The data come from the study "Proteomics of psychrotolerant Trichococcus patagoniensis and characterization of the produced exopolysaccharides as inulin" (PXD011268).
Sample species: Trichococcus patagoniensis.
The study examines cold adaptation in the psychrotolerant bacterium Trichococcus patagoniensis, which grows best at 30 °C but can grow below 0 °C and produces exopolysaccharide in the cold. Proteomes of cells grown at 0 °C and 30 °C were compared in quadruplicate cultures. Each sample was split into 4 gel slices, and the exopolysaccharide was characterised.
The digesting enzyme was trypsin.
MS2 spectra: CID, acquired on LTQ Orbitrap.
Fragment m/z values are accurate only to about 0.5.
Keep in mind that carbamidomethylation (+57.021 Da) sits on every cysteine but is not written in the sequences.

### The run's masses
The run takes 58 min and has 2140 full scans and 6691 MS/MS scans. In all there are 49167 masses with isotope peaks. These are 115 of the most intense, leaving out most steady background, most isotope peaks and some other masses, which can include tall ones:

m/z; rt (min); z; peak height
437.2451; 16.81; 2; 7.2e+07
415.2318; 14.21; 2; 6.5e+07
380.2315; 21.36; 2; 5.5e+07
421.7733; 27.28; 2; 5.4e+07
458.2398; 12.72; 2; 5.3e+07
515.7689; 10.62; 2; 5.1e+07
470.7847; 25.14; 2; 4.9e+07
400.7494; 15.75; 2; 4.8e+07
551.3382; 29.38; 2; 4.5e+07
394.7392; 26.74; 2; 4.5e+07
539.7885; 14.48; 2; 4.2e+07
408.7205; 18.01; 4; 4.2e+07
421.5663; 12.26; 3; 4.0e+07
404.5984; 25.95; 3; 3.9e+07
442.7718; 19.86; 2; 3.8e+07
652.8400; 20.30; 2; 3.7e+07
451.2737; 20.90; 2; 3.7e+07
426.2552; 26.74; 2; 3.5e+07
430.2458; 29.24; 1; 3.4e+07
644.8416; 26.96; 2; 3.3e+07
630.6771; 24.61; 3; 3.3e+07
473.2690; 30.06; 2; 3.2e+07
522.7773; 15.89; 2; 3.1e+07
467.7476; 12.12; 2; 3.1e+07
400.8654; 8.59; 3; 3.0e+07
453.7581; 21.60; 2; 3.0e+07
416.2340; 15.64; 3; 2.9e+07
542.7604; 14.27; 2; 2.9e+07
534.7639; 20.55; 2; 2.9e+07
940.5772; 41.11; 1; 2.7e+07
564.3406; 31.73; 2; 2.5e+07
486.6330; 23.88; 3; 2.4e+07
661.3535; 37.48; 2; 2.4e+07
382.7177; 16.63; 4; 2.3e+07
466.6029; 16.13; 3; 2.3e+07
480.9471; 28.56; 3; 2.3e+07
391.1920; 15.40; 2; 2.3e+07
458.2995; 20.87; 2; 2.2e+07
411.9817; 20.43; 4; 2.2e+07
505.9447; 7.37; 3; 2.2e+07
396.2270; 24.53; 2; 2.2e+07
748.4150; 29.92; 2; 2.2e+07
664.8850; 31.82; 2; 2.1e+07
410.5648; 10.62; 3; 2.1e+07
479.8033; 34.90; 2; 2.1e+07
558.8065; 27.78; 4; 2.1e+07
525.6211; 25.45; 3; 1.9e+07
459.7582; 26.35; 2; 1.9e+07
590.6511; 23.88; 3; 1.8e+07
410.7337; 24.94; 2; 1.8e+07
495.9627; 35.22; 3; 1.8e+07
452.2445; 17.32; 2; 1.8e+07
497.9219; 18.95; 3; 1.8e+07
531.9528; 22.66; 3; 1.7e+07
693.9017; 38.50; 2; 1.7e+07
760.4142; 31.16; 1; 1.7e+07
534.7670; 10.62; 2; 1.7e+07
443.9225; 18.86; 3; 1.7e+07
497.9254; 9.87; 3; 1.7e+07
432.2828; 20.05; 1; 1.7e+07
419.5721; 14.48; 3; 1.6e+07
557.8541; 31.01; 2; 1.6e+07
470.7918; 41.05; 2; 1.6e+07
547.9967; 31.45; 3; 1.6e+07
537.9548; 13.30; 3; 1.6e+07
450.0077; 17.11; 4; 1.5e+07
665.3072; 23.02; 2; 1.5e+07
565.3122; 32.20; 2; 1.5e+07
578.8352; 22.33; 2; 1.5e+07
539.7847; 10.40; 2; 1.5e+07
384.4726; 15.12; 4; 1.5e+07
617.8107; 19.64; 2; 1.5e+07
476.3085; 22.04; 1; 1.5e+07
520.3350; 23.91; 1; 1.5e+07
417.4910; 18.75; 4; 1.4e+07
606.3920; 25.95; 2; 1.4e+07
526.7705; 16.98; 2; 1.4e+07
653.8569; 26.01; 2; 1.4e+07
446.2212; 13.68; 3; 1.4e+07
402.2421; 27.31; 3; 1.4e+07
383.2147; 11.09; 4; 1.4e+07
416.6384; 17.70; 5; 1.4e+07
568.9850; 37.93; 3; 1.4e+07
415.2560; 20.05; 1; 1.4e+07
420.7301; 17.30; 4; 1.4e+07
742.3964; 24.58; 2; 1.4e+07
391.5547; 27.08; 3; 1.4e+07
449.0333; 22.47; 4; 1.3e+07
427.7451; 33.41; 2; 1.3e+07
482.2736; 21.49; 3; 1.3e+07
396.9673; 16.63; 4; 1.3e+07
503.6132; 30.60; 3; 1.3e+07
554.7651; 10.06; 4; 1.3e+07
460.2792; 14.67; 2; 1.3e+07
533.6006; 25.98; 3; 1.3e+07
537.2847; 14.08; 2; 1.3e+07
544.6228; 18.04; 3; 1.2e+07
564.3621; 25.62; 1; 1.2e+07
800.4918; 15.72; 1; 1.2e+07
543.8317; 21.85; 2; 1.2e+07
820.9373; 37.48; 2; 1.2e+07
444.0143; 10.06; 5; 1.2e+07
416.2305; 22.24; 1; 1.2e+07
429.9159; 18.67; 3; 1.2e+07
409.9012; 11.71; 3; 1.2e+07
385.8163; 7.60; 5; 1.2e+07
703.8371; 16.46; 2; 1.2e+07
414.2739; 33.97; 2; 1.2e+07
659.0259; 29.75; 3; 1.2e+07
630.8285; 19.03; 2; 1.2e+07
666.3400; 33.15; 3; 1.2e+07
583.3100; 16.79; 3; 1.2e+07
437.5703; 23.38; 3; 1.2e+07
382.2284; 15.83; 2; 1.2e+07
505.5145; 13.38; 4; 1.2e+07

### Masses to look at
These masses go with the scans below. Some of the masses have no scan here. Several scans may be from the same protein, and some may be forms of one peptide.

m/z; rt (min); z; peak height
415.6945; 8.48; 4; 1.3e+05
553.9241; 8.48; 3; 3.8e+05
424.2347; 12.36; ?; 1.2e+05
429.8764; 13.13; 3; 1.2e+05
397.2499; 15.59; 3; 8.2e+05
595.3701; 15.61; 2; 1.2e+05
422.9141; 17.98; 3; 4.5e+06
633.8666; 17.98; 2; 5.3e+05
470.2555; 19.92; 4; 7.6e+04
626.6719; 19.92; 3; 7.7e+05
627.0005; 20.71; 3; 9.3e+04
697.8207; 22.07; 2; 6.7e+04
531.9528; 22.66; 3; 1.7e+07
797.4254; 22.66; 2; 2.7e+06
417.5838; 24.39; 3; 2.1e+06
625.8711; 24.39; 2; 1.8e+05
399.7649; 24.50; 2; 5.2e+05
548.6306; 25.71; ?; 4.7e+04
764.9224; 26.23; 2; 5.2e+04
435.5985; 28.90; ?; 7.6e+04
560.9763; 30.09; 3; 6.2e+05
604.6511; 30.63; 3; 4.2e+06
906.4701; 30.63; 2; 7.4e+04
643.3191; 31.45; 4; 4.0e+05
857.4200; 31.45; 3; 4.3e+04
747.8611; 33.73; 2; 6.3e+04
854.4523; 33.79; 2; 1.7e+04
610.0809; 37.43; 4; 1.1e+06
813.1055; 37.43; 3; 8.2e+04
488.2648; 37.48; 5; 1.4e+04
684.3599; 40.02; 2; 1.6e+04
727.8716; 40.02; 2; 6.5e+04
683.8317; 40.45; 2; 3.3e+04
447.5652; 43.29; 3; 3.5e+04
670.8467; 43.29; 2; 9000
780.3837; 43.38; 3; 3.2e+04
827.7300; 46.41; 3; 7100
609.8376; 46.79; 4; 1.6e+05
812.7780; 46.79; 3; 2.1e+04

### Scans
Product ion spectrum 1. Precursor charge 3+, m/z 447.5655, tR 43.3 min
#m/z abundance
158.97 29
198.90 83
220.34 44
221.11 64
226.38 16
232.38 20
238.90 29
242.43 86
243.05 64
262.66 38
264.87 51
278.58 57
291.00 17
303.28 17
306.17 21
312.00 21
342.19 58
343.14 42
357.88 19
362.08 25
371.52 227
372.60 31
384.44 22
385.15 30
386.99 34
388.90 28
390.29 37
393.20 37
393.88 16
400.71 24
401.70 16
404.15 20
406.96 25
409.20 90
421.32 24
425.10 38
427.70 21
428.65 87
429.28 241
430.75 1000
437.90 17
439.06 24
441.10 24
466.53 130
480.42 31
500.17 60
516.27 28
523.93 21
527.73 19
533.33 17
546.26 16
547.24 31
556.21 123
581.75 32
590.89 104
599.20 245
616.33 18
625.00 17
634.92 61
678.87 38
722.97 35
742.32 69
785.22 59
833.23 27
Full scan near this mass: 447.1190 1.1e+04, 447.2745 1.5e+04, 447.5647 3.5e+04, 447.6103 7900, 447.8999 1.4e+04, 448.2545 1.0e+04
Peptide call: RDEVVWFFSR (secure)
Peak identities: 599.20 b5; 371.52 y5^2; 466.53 b7^2; 556.21 y4; 409.20 y3; 742.32 y5; 500.17 b4; 393.20 b6^2; 158.97 immonium W; 421.32 y6^2

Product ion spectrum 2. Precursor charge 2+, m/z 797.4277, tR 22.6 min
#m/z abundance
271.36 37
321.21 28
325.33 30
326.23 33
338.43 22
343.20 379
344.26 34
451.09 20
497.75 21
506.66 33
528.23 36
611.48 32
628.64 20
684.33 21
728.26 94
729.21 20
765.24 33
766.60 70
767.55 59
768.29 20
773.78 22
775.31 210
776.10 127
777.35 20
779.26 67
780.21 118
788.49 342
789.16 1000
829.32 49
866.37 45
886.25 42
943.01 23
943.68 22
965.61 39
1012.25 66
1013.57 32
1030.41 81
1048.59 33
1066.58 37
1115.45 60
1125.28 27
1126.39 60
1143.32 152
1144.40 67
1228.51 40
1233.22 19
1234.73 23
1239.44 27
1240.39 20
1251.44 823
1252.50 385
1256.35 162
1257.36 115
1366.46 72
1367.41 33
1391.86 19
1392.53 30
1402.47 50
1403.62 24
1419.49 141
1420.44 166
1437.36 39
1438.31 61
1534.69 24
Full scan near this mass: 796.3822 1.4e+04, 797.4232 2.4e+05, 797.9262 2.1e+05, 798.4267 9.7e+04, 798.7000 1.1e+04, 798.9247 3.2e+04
Peptide call: RADGQTVTGGSILYR (secure)
Peak identities: 789.16 precursor-NH3^2; 1251.44 y12; 1252.50 y12 isotope; 343.20 b3; 788.49 precursor-H2O^2; 1420.44 y14-NH3; 1256.35 b13; 1143.32 b12; 1419.49 b14; 1257.36 b13 isotope; 728.26 b7; 1030.41 b11; 1366.46 y13; 1144.40 b12 isotope; 1012.25 b11-H2O; 1126.39 b12-NH3; 1115.45 a12; 1402.47 b14-NH3; 829.32 b8; 866.37 y8; 886.25 b9; 1228.51 a13; 1066.58 y10; 528.23 b5; 1367.41 y13 isotope; 765.24 y7; 1125.28 b12-H2O; 1239.44 b13-NH3; 1403.62 b14-NH3 isotope; 729.21 b7 isotope; 451.09 y3; 1240.39 b13-NH3 isotope

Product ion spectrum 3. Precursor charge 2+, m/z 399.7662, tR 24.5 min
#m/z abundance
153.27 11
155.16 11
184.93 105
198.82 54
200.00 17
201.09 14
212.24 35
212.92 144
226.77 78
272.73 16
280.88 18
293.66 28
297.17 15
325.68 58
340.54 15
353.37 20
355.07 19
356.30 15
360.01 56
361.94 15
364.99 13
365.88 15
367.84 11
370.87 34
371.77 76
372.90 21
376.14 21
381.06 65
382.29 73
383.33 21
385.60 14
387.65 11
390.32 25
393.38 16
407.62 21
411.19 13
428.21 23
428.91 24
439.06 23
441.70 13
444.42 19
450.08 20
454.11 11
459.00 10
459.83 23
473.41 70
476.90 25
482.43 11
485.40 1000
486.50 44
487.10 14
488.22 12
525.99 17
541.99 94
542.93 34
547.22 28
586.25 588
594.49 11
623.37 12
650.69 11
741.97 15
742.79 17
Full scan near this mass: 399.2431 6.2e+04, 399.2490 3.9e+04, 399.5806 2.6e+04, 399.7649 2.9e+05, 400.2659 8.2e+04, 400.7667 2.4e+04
Peptide call: VILLNAR (favoured)
Peak identities: 586.25 y5; 212.92 b2; 184.93 a2; 360.01 y3; 293.66 y5^2; 439.06 b4

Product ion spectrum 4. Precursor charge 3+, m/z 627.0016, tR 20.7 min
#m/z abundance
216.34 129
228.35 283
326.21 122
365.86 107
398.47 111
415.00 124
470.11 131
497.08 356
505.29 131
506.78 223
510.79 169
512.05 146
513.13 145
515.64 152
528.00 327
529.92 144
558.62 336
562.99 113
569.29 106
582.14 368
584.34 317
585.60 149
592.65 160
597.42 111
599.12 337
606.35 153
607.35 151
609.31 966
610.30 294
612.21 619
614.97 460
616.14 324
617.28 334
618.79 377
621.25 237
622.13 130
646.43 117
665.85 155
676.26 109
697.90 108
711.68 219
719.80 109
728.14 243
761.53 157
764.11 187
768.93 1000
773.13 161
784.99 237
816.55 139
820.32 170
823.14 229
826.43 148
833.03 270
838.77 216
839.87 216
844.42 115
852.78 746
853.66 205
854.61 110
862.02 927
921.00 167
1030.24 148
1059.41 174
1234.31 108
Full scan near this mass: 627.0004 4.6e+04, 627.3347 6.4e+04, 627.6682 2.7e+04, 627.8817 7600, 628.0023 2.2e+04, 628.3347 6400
Compared with scan 2, the neutral mass is about 285.14 Da heavier. The peaks in common include that scan's b5, b7 and b11.
Peptide call: RADGQTVTGGSILYRQ(deam)R (probable)
Peak identities: 768.93 y14^2; 862.02 y16^2; 852.78 b16^2; 497.08 y8^2; 528.00 b5; 728.14 b7; 515.64 b11^2; 1030.24 b11; 826.43 y15^2; 415.00 b8^2; 676.26 y12^2

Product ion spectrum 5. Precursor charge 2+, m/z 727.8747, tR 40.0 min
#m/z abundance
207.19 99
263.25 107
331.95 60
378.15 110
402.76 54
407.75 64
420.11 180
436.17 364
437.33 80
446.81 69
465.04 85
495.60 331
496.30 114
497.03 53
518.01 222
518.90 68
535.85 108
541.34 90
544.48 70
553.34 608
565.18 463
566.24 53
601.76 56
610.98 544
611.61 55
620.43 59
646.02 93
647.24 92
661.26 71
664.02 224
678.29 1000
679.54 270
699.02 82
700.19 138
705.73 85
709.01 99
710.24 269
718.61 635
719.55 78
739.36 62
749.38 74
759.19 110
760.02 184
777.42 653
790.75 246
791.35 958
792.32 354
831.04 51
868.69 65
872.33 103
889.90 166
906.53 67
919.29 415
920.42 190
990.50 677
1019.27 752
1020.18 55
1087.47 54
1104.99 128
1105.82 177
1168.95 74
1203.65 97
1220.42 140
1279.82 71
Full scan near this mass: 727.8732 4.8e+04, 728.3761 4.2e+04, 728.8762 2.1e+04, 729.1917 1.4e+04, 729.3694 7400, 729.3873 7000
Peptide call: SFDDAKLLENFR (secure)
Peak identities: 678.29 y5; 791.35 y6; 1019.27 b9; 990.50 y8; 777.42 b7; 718.61 precursor-H2O^2; 553.34 y9^2; 610.98 y10^2; 565.18 y4; 919.29 y7; 436.17 y3; 792.32 y6 isotope; 495.60 y8^2; 664.02 b6; 518.01 b5-H2O; 920.42 y7 isotope; 1220.42 y10; 759.19 b7-H2O; 872.33 b8-H2O; 207.19 a2; 465.04 b4; 437.33 y3 isotope; 749.38 a7; 661.26 y5-NH3; 518.90 b5-H2O isotope; 331.95 b3-H2O; 601.76 y10-H2O^2; 1020.18 b9 isotope; 1087.47 y9-H2O; 566.24 y4 isotope

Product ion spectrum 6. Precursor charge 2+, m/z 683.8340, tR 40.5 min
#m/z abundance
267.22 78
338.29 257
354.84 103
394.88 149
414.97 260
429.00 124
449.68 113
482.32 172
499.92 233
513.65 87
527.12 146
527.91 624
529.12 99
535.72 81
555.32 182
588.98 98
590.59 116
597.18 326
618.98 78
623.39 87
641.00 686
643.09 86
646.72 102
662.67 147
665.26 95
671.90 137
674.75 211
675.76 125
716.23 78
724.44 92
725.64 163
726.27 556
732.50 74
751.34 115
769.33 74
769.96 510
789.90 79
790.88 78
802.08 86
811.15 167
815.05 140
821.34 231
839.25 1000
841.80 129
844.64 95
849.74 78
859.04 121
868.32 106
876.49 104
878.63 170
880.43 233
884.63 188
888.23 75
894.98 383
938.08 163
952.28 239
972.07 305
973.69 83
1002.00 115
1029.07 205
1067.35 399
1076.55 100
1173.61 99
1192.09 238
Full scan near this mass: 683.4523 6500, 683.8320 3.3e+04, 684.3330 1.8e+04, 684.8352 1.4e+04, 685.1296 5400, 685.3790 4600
Peptide call: DALDILEDSGYR (secure)
Peak identities: 839.25 y7; 641.00 b6; 527.91 b5; 726.27 y6; 769.96 b7; 1067.35 y9; 597.18 y5; 972.07 b9; 414.97 b4; 952.28 y8; 674.75 precursor-H2O^2; 394.88 y3; 590.59 y10^2

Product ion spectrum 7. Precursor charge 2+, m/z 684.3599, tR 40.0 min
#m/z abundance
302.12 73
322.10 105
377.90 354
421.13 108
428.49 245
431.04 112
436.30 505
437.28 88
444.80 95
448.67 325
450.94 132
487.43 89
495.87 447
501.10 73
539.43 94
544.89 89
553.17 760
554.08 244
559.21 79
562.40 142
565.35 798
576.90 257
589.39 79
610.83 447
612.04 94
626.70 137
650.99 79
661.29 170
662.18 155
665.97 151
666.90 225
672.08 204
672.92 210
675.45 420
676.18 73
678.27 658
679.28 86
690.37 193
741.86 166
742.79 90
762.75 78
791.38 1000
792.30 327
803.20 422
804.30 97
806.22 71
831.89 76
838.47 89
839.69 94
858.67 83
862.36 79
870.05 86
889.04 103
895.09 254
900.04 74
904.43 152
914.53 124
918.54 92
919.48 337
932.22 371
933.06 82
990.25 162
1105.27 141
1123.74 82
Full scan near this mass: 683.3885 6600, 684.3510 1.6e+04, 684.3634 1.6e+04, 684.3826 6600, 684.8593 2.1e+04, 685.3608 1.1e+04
Against scan 5, the neutral mass is about 87.03 Da lighter. The peaks in common include scan 5's y4, y5, y6, y7, y8, y8^2, y9^2 and y10^2. Shifted by that mass: that scan's b4 to 377.90 (b3 here), b7 to 690.37 (b6 here), b9 to 932.22 (b8 here).
Peptide call: FDDAKLLENFR (secure)
Peak identities: 791.38 y6; 565.35 y4; 553.17 y9^2; 678.27 y5; 436.30 y3; 495.87 y8^2; 610.83 y10^2; 803.20 b7; 675.45 precursor-H2O^2; 932.22 b8; 377.90 b3; 919.48 y7; 792.30 y6 isotope; 672.08 b6-H2O; 690.37 b6; 661.29 y5-NH3; 990.25 y8; 1105.27 y9; 431.04 b4-H2O; 421.13 a4; 322.10 y2; 804.30 b7 isotope; 437.28 y3 isotope; 679.28 y5 isotope; 933.06 b8 isotope; 559.21 b5-H2O

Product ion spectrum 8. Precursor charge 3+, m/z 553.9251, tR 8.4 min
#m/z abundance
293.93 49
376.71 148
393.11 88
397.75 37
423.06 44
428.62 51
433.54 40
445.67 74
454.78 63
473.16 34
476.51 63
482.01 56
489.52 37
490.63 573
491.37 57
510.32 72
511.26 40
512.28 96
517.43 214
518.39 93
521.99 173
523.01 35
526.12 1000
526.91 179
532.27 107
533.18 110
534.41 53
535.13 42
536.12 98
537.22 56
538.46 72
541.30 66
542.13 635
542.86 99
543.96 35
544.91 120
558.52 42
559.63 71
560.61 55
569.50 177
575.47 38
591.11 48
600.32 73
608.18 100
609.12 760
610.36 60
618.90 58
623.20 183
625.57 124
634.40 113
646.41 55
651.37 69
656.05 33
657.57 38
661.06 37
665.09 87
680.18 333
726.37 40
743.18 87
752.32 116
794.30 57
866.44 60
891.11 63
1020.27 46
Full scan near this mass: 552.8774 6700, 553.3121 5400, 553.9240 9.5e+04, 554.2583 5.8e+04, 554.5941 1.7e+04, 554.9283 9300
Peptide call: RHESIENNASEAM(ox)R (secure)
Peak identities: 526.12 b9^2; 609.12 y5; 490.63 b8^2; 680.18 y6; 623.20 b5; 569.50 b10^2; 521.99 y4; 376.71 b6^2; 752.32 y13^2 or b6; 634.40 b11^2; 393.11 y3; 743.18 b13^2 or y13-H2O^2; 454.78 y8^2; 866.44 b7; 794.30 y7; 591.11 y5-H2O; 423.06 b3; 397.75 y7^2; 523.01 y4 isotope

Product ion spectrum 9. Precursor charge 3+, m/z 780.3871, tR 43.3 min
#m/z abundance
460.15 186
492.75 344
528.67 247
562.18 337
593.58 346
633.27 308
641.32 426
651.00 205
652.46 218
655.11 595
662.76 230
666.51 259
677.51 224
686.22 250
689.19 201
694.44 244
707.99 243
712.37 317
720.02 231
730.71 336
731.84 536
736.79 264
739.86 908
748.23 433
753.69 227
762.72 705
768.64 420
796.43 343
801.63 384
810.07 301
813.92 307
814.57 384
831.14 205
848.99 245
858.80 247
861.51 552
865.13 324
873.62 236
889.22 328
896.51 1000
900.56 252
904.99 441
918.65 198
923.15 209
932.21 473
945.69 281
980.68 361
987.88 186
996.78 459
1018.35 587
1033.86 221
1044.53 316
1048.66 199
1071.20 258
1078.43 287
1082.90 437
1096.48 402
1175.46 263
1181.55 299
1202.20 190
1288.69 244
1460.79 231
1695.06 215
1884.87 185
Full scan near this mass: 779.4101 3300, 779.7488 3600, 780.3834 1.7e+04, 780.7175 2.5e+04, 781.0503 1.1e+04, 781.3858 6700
Peptide call: SYEDELTVARENALAEMEIR (secure)
Peak identities: 896.51 b16^2; 739.86 b13^2; 861.51 y7; 932.21 y8; 1082.90 b19^2; 748.23 y6; 801.63 y14^2; 980.68 y17^2; 796.43 b14^2; 1175.46 y10; 666.51 y11^2; 858.80 y15^2; 923.15 y16^2

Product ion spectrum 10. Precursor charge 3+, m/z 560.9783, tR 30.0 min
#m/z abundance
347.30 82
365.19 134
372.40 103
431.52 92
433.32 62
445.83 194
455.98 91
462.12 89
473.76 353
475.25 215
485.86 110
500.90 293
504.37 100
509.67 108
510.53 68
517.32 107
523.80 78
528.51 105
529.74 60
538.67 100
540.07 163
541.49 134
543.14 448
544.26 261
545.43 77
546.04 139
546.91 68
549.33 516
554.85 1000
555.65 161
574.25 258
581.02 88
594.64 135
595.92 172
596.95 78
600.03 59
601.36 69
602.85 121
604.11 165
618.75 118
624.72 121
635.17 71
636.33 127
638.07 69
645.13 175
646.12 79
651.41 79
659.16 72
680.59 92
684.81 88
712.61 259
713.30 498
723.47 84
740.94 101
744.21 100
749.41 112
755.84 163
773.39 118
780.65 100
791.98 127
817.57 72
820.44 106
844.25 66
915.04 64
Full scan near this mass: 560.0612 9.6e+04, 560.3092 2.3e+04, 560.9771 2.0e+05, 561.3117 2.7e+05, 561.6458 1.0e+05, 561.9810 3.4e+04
Peptide call: QQAYKFAAQAVLGSAK (secure)
Peak identities: 713.30 y14^2; 574.25 y6; 475.25 y5; 645.13 y7; 595.92 y12^2; 773.39 y8; 646.12 y7 isotope; 651.41 b12-H2O^2; 601.36 b5-H2O; 844.25 y9

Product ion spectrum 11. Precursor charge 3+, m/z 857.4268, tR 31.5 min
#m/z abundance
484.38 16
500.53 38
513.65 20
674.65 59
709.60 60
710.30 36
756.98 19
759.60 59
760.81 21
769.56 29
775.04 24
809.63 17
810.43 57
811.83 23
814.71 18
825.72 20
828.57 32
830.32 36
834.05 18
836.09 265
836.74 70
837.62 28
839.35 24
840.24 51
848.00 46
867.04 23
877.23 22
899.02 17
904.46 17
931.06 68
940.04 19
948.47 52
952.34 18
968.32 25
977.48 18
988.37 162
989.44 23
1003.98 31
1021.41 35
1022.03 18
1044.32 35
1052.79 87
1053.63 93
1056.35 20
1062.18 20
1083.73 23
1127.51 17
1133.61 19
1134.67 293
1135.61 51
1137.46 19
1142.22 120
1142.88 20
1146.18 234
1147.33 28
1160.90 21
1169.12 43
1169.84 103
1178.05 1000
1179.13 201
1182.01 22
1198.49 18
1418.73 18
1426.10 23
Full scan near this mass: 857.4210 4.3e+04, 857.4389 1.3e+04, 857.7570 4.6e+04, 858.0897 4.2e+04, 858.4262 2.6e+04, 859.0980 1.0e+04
Peptide call: SKSYEDELTVARENALAEM(ox)EIR (secure)
Peak identities: 1178.05 y20^2; 1134.67 y19^2; 988.37 y17^2; 1142.22 b20^2; 1052.79 y18^2; 759.60 y13^2; 948.47 y8; 710.30 b6; 1003.98 b18^2; 839.35 b7; 811.83 b14^2; 1418.73 y12

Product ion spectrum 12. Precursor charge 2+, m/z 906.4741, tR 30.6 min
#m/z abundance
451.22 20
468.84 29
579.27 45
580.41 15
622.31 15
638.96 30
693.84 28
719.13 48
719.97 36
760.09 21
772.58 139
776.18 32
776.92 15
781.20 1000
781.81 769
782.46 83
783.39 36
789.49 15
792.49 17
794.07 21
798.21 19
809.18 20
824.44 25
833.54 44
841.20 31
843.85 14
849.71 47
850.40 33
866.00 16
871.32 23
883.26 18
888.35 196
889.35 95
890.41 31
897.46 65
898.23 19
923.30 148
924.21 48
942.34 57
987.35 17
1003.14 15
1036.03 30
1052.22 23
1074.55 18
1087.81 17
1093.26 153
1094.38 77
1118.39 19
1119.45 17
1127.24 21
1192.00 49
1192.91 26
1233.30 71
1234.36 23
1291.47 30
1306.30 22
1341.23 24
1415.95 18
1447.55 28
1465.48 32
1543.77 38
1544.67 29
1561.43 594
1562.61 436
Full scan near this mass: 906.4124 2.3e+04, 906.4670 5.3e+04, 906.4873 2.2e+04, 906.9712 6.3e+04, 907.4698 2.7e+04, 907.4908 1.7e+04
Peptide call: IHPGTNVGIGGDDTLFAK (secure)
Peak identities: 781.20 y16^2; 1561.43 y16; 1562.61 y16 isotope; 1093.26 y11; 923.30 y9; 772.58 y16-H2O^2 or y16-NH3^2; 1094.38 y11 isotope; 1233.30 b13; 897.46 precursor-H2O^2; 719.13 b7; 924.21 y9 isotope; 849.71 y17^2; 579.27 y5; 776.18 b8; 1234.36 b13 isotope; 871.32 b9-H2O; 809.18 y7; 1118.39 b12; 1119.45 b12 isotope; 580.41 y5 isotope

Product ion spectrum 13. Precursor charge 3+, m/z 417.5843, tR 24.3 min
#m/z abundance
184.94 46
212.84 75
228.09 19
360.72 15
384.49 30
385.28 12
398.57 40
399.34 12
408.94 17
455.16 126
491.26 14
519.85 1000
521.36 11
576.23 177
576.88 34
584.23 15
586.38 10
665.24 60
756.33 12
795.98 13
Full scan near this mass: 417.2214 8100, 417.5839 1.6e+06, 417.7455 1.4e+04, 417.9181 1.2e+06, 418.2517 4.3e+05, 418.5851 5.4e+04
Peptide call: VLGPKGLMPNPK (secure)
Peak identities: 519.85 y10^2; 576.23 y11^2; 455.16 y4; 212.84 b2; 665.24 b7; 184.94 a2; 398.57 b8^2; 384.49 y11^3; 756.33 y7

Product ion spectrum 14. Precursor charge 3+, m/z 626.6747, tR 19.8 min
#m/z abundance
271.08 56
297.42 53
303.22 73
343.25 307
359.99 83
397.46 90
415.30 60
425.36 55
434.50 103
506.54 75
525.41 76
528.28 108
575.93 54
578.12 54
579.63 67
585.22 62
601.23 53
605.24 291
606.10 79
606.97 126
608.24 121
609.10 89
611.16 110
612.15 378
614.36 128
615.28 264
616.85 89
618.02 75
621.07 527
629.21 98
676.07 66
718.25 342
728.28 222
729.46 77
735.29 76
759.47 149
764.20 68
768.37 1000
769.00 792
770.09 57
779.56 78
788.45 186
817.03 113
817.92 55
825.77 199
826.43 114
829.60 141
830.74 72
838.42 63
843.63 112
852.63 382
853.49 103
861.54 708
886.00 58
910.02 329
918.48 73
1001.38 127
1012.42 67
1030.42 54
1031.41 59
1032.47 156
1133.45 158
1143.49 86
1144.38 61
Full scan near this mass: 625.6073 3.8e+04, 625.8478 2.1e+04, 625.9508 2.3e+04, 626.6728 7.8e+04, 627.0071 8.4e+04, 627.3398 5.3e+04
Against scan 4, this peptide measures about 0.98 Da lighter. Recurring here: scan 4's b5, b7, b8^2, b11, b16^2, y12^2, y15^2 and y16^2.
Peptide call: RADGQTVTGGSILYRQR (secure)
Peak identities: 768.37 y14^2; 861.54 y16^2; 621.07 precursor-H2O^3; 852.63 b16^2; 343.25 b3; 728.28 b7; 788.45 b15^2; 759.47 y14-H2O^2; 829.60 b8; 826.43 y15^2; 817.03 y15-H2O^2; 843.63 b16-H2O^2; 528.28 b5; 629.21 b6 or b13^2; 1143.49 b12; 779.56 b15-H2O^2; 729.46 b7 isotope; 735.29 y5; 525.41 y9^2; 918.48 y7-NH3; 303.22 y2; 830.74 b8 isotope; 676.07 y12^2; 1144.38 b12 isotope; 415.30 b8^2; 1030.42 b11; 575.93 y10^2

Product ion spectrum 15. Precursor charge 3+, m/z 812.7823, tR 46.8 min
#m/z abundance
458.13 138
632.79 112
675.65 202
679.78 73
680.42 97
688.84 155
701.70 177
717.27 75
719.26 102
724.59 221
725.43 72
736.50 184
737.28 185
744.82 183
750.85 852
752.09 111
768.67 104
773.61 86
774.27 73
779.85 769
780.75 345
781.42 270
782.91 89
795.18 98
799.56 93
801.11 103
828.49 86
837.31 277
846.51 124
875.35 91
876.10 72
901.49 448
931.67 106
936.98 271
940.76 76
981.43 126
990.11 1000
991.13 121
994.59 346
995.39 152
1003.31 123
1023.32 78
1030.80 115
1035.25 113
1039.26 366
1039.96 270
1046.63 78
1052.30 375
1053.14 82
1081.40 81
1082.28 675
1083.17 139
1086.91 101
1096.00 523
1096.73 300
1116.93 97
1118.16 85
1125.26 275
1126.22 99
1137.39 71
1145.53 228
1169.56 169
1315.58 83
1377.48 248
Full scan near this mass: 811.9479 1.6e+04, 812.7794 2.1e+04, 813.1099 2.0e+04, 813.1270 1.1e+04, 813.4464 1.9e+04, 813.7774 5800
Peptide call: VSFDDAKLLENFRTINDVIVK (secure)
Peak identities: 990.11 b17^2; 750.85 y19^3; 779.85 y20^3; 1096.00 b19^2; 901.49 y8; 1052.30 y18^2; 1039.26 b18^2; 994.59 y17^2; 936.98 y16^2; 781.42 y13^2; 1145.53 b20^2; 724.59 y12^2; 1169.56 y20^2; 768.67 b13^2; 875.35 b15^2

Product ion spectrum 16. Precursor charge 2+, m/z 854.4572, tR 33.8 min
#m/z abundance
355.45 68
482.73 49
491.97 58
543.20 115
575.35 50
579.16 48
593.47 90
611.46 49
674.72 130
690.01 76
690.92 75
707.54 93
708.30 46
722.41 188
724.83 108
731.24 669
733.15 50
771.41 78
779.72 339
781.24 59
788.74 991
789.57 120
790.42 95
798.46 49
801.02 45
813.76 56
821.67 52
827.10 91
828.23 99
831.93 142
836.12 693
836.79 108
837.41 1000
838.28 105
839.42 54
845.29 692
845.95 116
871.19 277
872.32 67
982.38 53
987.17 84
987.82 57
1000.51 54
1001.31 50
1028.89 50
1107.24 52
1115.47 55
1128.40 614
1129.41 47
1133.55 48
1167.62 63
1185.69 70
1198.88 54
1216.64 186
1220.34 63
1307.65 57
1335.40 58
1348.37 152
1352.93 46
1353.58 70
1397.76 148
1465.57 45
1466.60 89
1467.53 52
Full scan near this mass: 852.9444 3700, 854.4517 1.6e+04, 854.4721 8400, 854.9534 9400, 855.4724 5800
Peptide call: KLLHTEDYKGYLDL (secure)
Peak identities: 837.41 b7; 788.74 b13^2; 845.29 precursor-H2O^2; 731.24 b12^2; 1128.40 b9; 871.19 y7; 722.41 b6; 1216.64 y10; 724.83 y12-H2O^2; 838.28 b7 isotope; 593.47 b5; 1466.60 y12; 1353.58 y11; 1185.69 b10; 872.32 y7 isotope; 1167.62 b10-H2O; 1115.47 y9; 1000.51 b8; 982.38 b8-H2O; 1467.53 y12 isotope; 575.35 b5-H2O; 1129.41 b9 isotope

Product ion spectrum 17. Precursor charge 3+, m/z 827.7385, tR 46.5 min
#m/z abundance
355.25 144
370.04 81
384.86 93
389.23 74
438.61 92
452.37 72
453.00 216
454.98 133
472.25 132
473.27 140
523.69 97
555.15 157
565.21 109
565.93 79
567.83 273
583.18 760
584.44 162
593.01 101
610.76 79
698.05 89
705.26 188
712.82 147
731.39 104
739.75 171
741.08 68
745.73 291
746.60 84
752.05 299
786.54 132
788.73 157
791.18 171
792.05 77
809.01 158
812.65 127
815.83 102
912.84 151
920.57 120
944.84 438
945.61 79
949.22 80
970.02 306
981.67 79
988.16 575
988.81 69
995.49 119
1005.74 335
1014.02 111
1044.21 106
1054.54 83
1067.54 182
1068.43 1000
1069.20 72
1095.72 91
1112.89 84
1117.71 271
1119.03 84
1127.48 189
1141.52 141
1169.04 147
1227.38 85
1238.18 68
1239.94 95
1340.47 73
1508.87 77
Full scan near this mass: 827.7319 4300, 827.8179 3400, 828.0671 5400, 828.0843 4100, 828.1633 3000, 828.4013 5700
Peptide call: DMVCSPGGTTIEAVAELEKNGFR (probable)
Peak identities: 1068.43 y20^2; 944.84 y18^2; 745.73 b15^2 or y21^3; 712.82 y20^3; 454.98 y12^3; 565.21 a5; 988.81 y19^2

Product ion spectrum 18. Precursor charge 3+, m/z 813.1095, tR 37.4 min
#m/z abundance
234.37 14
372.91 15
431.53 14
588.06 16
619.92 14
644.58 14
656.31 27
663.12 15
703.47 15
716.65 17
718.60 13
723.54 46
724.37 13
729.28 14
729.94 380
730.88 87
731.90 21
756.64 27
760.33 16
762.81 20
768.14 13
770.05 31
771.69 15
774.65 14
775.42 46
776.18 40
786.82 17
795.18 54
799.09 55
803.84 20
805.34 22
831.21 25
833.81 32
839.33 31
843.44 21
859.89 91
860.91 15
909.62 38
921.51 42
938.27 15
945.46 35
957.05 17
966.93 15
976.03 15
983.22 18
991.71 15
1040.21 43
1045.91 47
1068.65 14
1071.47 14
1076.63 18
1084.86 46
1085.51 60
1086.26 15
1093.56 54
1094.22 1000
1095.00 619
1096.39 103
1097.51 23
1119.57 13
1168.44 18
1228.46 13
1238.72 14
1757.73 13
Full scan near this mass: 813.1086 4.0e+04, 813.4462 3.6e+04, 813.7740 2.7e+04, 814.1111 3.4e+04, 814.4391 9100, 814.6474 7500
Peptide call: IHPGTNVGIGGDDTLFAKVDGVVR (secure)
Peak identities: 1094.22 y22^2; 729.94 y22^3; 859.89 y17^2; 1045.91 y21^2; 909.62 y18^2; 833.81 b17^2; 843.44 y8

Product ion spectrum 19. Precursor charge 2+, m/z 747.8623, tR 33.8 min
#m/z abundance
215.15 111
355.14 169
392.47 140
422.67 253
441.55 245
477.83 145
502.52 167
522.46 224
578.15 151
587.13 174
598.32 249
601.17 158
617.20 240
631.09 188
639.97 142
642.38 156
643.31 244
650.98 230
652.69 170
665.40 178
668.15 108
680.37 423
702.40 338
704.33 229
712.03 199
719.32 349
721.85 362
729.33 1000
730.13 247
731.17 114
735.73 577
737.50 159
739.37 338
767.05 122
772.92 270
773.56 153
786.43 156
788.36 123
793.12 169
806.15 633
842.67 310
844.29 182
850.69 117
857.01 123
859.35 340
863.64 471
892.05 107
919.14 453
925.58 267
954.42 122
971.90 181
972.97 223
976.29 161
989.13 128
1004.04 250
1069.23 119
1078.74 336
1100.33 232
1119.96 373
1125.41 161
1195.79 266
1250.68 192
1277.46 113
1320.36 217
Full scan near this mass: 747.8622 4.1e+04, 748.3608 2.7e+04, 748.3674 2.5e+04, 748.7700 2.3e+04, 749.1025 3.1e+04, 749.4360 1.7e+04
Peptide call: ATDSFEAAADVIER (favoured)
Peak identities: 702.40 y6; 422.67 y8^2; 650.98 b6; 1320.36 b13; 631.09 y5; 844.29 y8; 793.12 b8

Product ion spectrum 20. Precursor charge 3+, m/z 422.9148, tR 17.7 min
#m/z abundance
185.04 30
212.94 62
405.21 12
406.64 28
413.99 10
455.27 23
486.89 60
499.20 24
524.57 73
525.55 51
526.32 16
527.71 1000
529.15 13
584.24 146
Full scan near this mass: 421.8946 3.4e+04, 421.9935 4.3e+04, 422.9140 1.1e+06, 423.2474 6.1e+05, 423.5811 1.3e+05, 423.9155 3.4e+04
Peptide call: VLGPKGLM(ox)PNPK (probable)
Peak identities: 527.71 y10^2; 584.24 y11^2 or y5-H2O; 185.04 a2; 406.64 b8^2; 499.20 y9^2

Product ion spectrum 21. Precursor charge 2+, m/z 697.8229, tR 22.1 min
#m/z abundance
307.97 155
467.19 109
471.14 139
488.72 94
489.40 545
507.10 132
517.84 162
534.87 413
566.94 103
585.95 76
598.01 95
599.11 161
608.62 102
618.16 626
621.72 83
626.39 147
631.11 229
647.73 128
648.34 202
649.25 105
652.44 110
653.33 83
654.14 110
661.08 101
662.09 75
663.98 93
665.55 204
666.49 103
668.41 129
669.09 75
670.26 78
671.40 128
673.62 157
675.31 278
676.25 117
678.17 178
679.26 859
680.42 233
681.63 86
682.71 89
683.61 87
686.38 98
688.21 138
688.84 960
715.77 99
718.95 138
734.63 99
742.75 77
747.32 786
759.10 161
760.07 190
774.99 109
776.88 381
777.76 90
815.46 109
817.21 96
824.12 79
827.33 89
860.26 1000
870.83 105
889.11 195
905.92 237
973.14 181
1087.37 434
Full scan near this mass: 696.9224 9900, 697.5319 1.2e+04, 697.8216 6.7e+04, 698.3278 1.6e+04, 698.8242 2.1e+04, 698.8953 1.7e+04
Peptide call: CM(ox)NLLEEPTSGK (secure)
Peak identities: 860.26 y8; 688.84 precursor-H2O^2; 747.32 y7; 618.16 y6; 1087.37 y10; 534.87 b4; 631.11 b5-NH3; 889.11 b7-NH3; 760.07 b6-NH3; 759.10 b6-H2O; 307.97 b2; 471.14 y5-H2O; 507.10 a4

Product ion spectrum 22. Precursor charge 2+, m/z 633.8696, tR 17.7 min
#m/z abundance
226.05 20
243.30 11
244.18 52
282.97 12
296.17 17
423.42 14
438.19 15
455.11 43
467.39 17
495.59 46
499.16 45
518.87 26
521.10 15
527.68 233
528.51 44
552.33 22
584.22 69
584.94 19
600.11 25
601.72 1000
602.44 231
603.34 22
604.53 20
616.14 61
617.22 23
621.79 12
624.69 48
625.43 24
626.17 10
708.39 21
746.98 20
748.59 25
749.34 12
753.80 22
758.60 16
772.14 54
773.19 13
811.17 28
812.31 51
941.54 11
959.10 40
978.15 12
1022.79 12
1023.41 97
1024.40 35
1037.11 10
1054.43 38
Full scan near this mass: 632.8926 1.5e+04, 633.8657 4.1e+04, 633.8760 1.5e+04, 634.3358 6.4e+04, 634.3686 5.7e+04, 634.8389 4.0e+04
Compared with scan 13, this peptide measures about 15.99 Da heavier. Recurring here: scan 13's y4. Shifted by that mass, divided by the ion's charge: that scan's y7 to 772.14, y10^2 to 527.68.
Peptide call: VLGPKGLM(ox)PNPK (secure)
Peak identities: 527.68 y10^2; 602.44 y5; 1023.41 b10; 772.14 y7; 244.18 y2; 812.31 b8; 624.69 precursor-H2O^2; 499.16 y9^2; 455.11 y4; 1054.43 y10; 1024.40 b10 isotope; 552.33 b6; 603.34 y5 isotope; 773.19 y7 isotope

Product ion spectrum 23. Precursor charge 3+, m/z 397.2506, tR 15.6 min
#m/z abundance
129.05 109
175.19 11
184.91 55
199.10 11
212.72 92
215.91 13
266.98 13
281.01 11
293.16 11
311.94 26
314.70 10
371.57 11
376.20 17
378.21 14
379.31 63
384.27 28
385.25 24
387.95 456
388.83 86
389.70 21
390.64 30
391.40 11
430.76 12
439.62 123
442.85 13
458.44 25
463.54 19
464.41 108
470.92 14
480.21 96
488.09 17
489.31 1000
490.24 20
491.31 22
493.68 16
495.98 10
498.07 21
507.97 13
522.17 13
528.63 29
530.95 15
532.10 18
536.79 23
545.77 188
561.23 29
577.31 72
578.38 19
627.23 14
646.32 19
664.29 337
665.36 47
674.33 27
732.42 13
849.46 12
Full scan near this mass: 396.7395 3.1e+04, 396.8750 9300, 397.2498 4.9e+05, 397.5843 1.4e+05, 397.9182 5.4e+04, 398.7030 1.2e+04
Peptide call: VLVFAKGEKAK (probable)
Peak identities: 489.31 y9^2; 545.77 y10^2; 439.62 y8^2; 129.05 y1-H2O; 480.21 y9-H2O^2; 536.79 y10-H2O^2

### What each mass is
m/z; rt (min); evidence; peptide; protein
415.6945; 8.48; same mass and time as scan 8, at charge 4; RHESIENNASEAM(ox)R; Cof subfamily protein (Haloacid dehalogenase superfamily)/HAD superfamily hydrolase (TIGR01484 family) (A0A2T5IRB3)
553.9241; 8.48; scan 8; RHESIENNASEAM(ox)R; Cof subfamily protein (Haloacid dehalogenase superfamily)/HAD superfamily hydrolase (TIGR01484 family) (A0A2T5IRB3)
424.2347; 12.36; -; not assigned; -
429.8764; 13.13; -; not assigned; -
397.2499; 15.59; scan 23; VLVFAKGEKAK; rplA
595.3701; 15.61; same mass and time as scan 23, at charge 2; VLVFAKGEKAK; rplA
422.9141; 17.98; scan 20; VLGPKGLM(ox)PNPK; rplA
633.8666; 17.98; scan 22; VLGPKGLM(ox)PNPK; rplA
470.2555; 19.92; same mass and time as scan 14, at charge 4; RADGQTVTGGSILYRQR; rpmA
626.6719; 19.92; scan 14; RADGQTVTGGSILYRQR; rpmA
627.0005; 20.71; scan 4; RADGQTVTGGSILYRQ(deam)R; rpmA
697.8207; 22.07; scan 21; CM(ox)NLLEEPTSGK; Amino acid ABC transporter ATP-binding protein (PAAT family) (A0A2T5IHL4)
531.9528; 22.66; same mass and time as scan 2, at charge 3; RADGQTVTGGSILYR; rpmA
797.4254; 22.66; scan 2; RADGQTVTGGSILYR; rpmA
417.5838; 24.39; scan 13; VLGPKGLMPNPK; rplA
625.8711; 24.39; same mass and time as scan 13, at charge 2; VLGPKGLMPNPK; rplA
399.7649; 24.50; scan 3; VILLNAR (uncertain); azoR, if the peptide is right
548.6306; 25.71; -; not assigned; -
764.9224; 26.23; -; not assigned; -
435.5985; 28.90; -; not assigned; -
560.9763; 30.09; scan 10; QQAYKFAAQAVLGSAK; proC
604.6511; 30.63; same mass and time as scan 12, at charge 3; IHPGTNVGIGGDDTLFAK; rpmA
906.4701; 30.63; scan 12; IHPGTNVGIGGDDTLFAK; rpmA
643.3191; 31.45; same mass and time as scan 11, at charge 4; SKSYEDELTVARENALAEM(ox)EIR; UPF0145 protein C8U37_1214 (A0A2T5ICS8)
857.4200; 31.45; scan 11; SKSYEDELTVARENALAEM(ox)EIR; UPF0145 protein C8U37_1214 (A0A2T5ICS8)
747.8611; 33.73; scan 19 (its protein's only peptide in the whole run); ATDSFEAAADVIER (uncertain); Phosphate transport regulator (A0A2T5IN23), if the peptide is right (rests on one peptide)
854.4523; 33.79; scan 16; KLLHTEDYKGYLDL; Pyruvate formate-lyase-activating enzyme (A0A2T5IKW2)
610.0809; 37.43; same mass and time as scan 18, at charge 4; IHPGTNVGIGGDDTLFAKVDGVVR; rpmA
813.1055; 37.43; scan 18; IHPGTNVGIGGDDTLFAKVDGVVR; rpmA
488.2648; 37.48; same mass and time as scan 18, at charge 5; IHPGTNVGIGGDDTLFAKVDGVVR; rpmA
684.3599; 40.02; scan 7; FDDAKLLENFR; rplA
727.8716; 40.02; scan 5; SFDDAKLLENFR; rplA
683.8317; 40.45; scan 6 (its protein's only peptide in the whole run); DALDILEDSGYR; CBS domain-containing protein (A0A2T5IF51) (rests on one peptide)
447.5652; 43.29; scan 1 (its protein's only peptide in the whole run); RDEVVWFFSR; hisI (rests on one peptide)
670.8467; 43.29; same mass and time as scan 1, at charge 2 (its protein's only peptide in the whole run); RDEVVWFFSR; hisI (rests on one peptide)
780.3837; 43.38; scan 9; SYEDELTVARENALAEMEIR; UPF0145 protein C8U37_1214 (A0A2T5ICS8)
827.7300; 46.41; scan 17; DMVCSPGGTTIEAVAELEKNGFR; proC
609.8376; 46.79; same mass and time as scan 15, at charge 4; VSFDDAKLLENFRTINDVIVK; rplA
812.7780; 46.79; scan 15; VSFDDAKLLENFRTINDVIVK; rplA

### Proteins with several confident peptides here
- Scans 2, 4, 12, 14 and 18: 4 peptides of Large ribosomal subunit protein bL27 (rpmA, A0A2T5IR69). These scans cover residues 33-49 and 53-76 of its 94 residues.
- Scans 5, 7, 13, 15, 20, 22 and 23: 5 peptides of Large ribosomal subunit protein uL1 (rplA, A0A2T5IJB3). These scans cover residues 75-85, 130-141 and 178-198 of its 229 residues.
- Scans 9 and 11: 2 peptides of UPF0145 protein C8U37_1214 (C8U37_1214, A0A2T5ICS8). These scans cover residues 47-68 of its 113 residues.
- Scans 10 and 17: 2 peptides of Pyrroline-5-carboxylate reductase (proC, A0A2T5IQG6). These scans cover residues 198-213 and 227-249 of its 272 residues.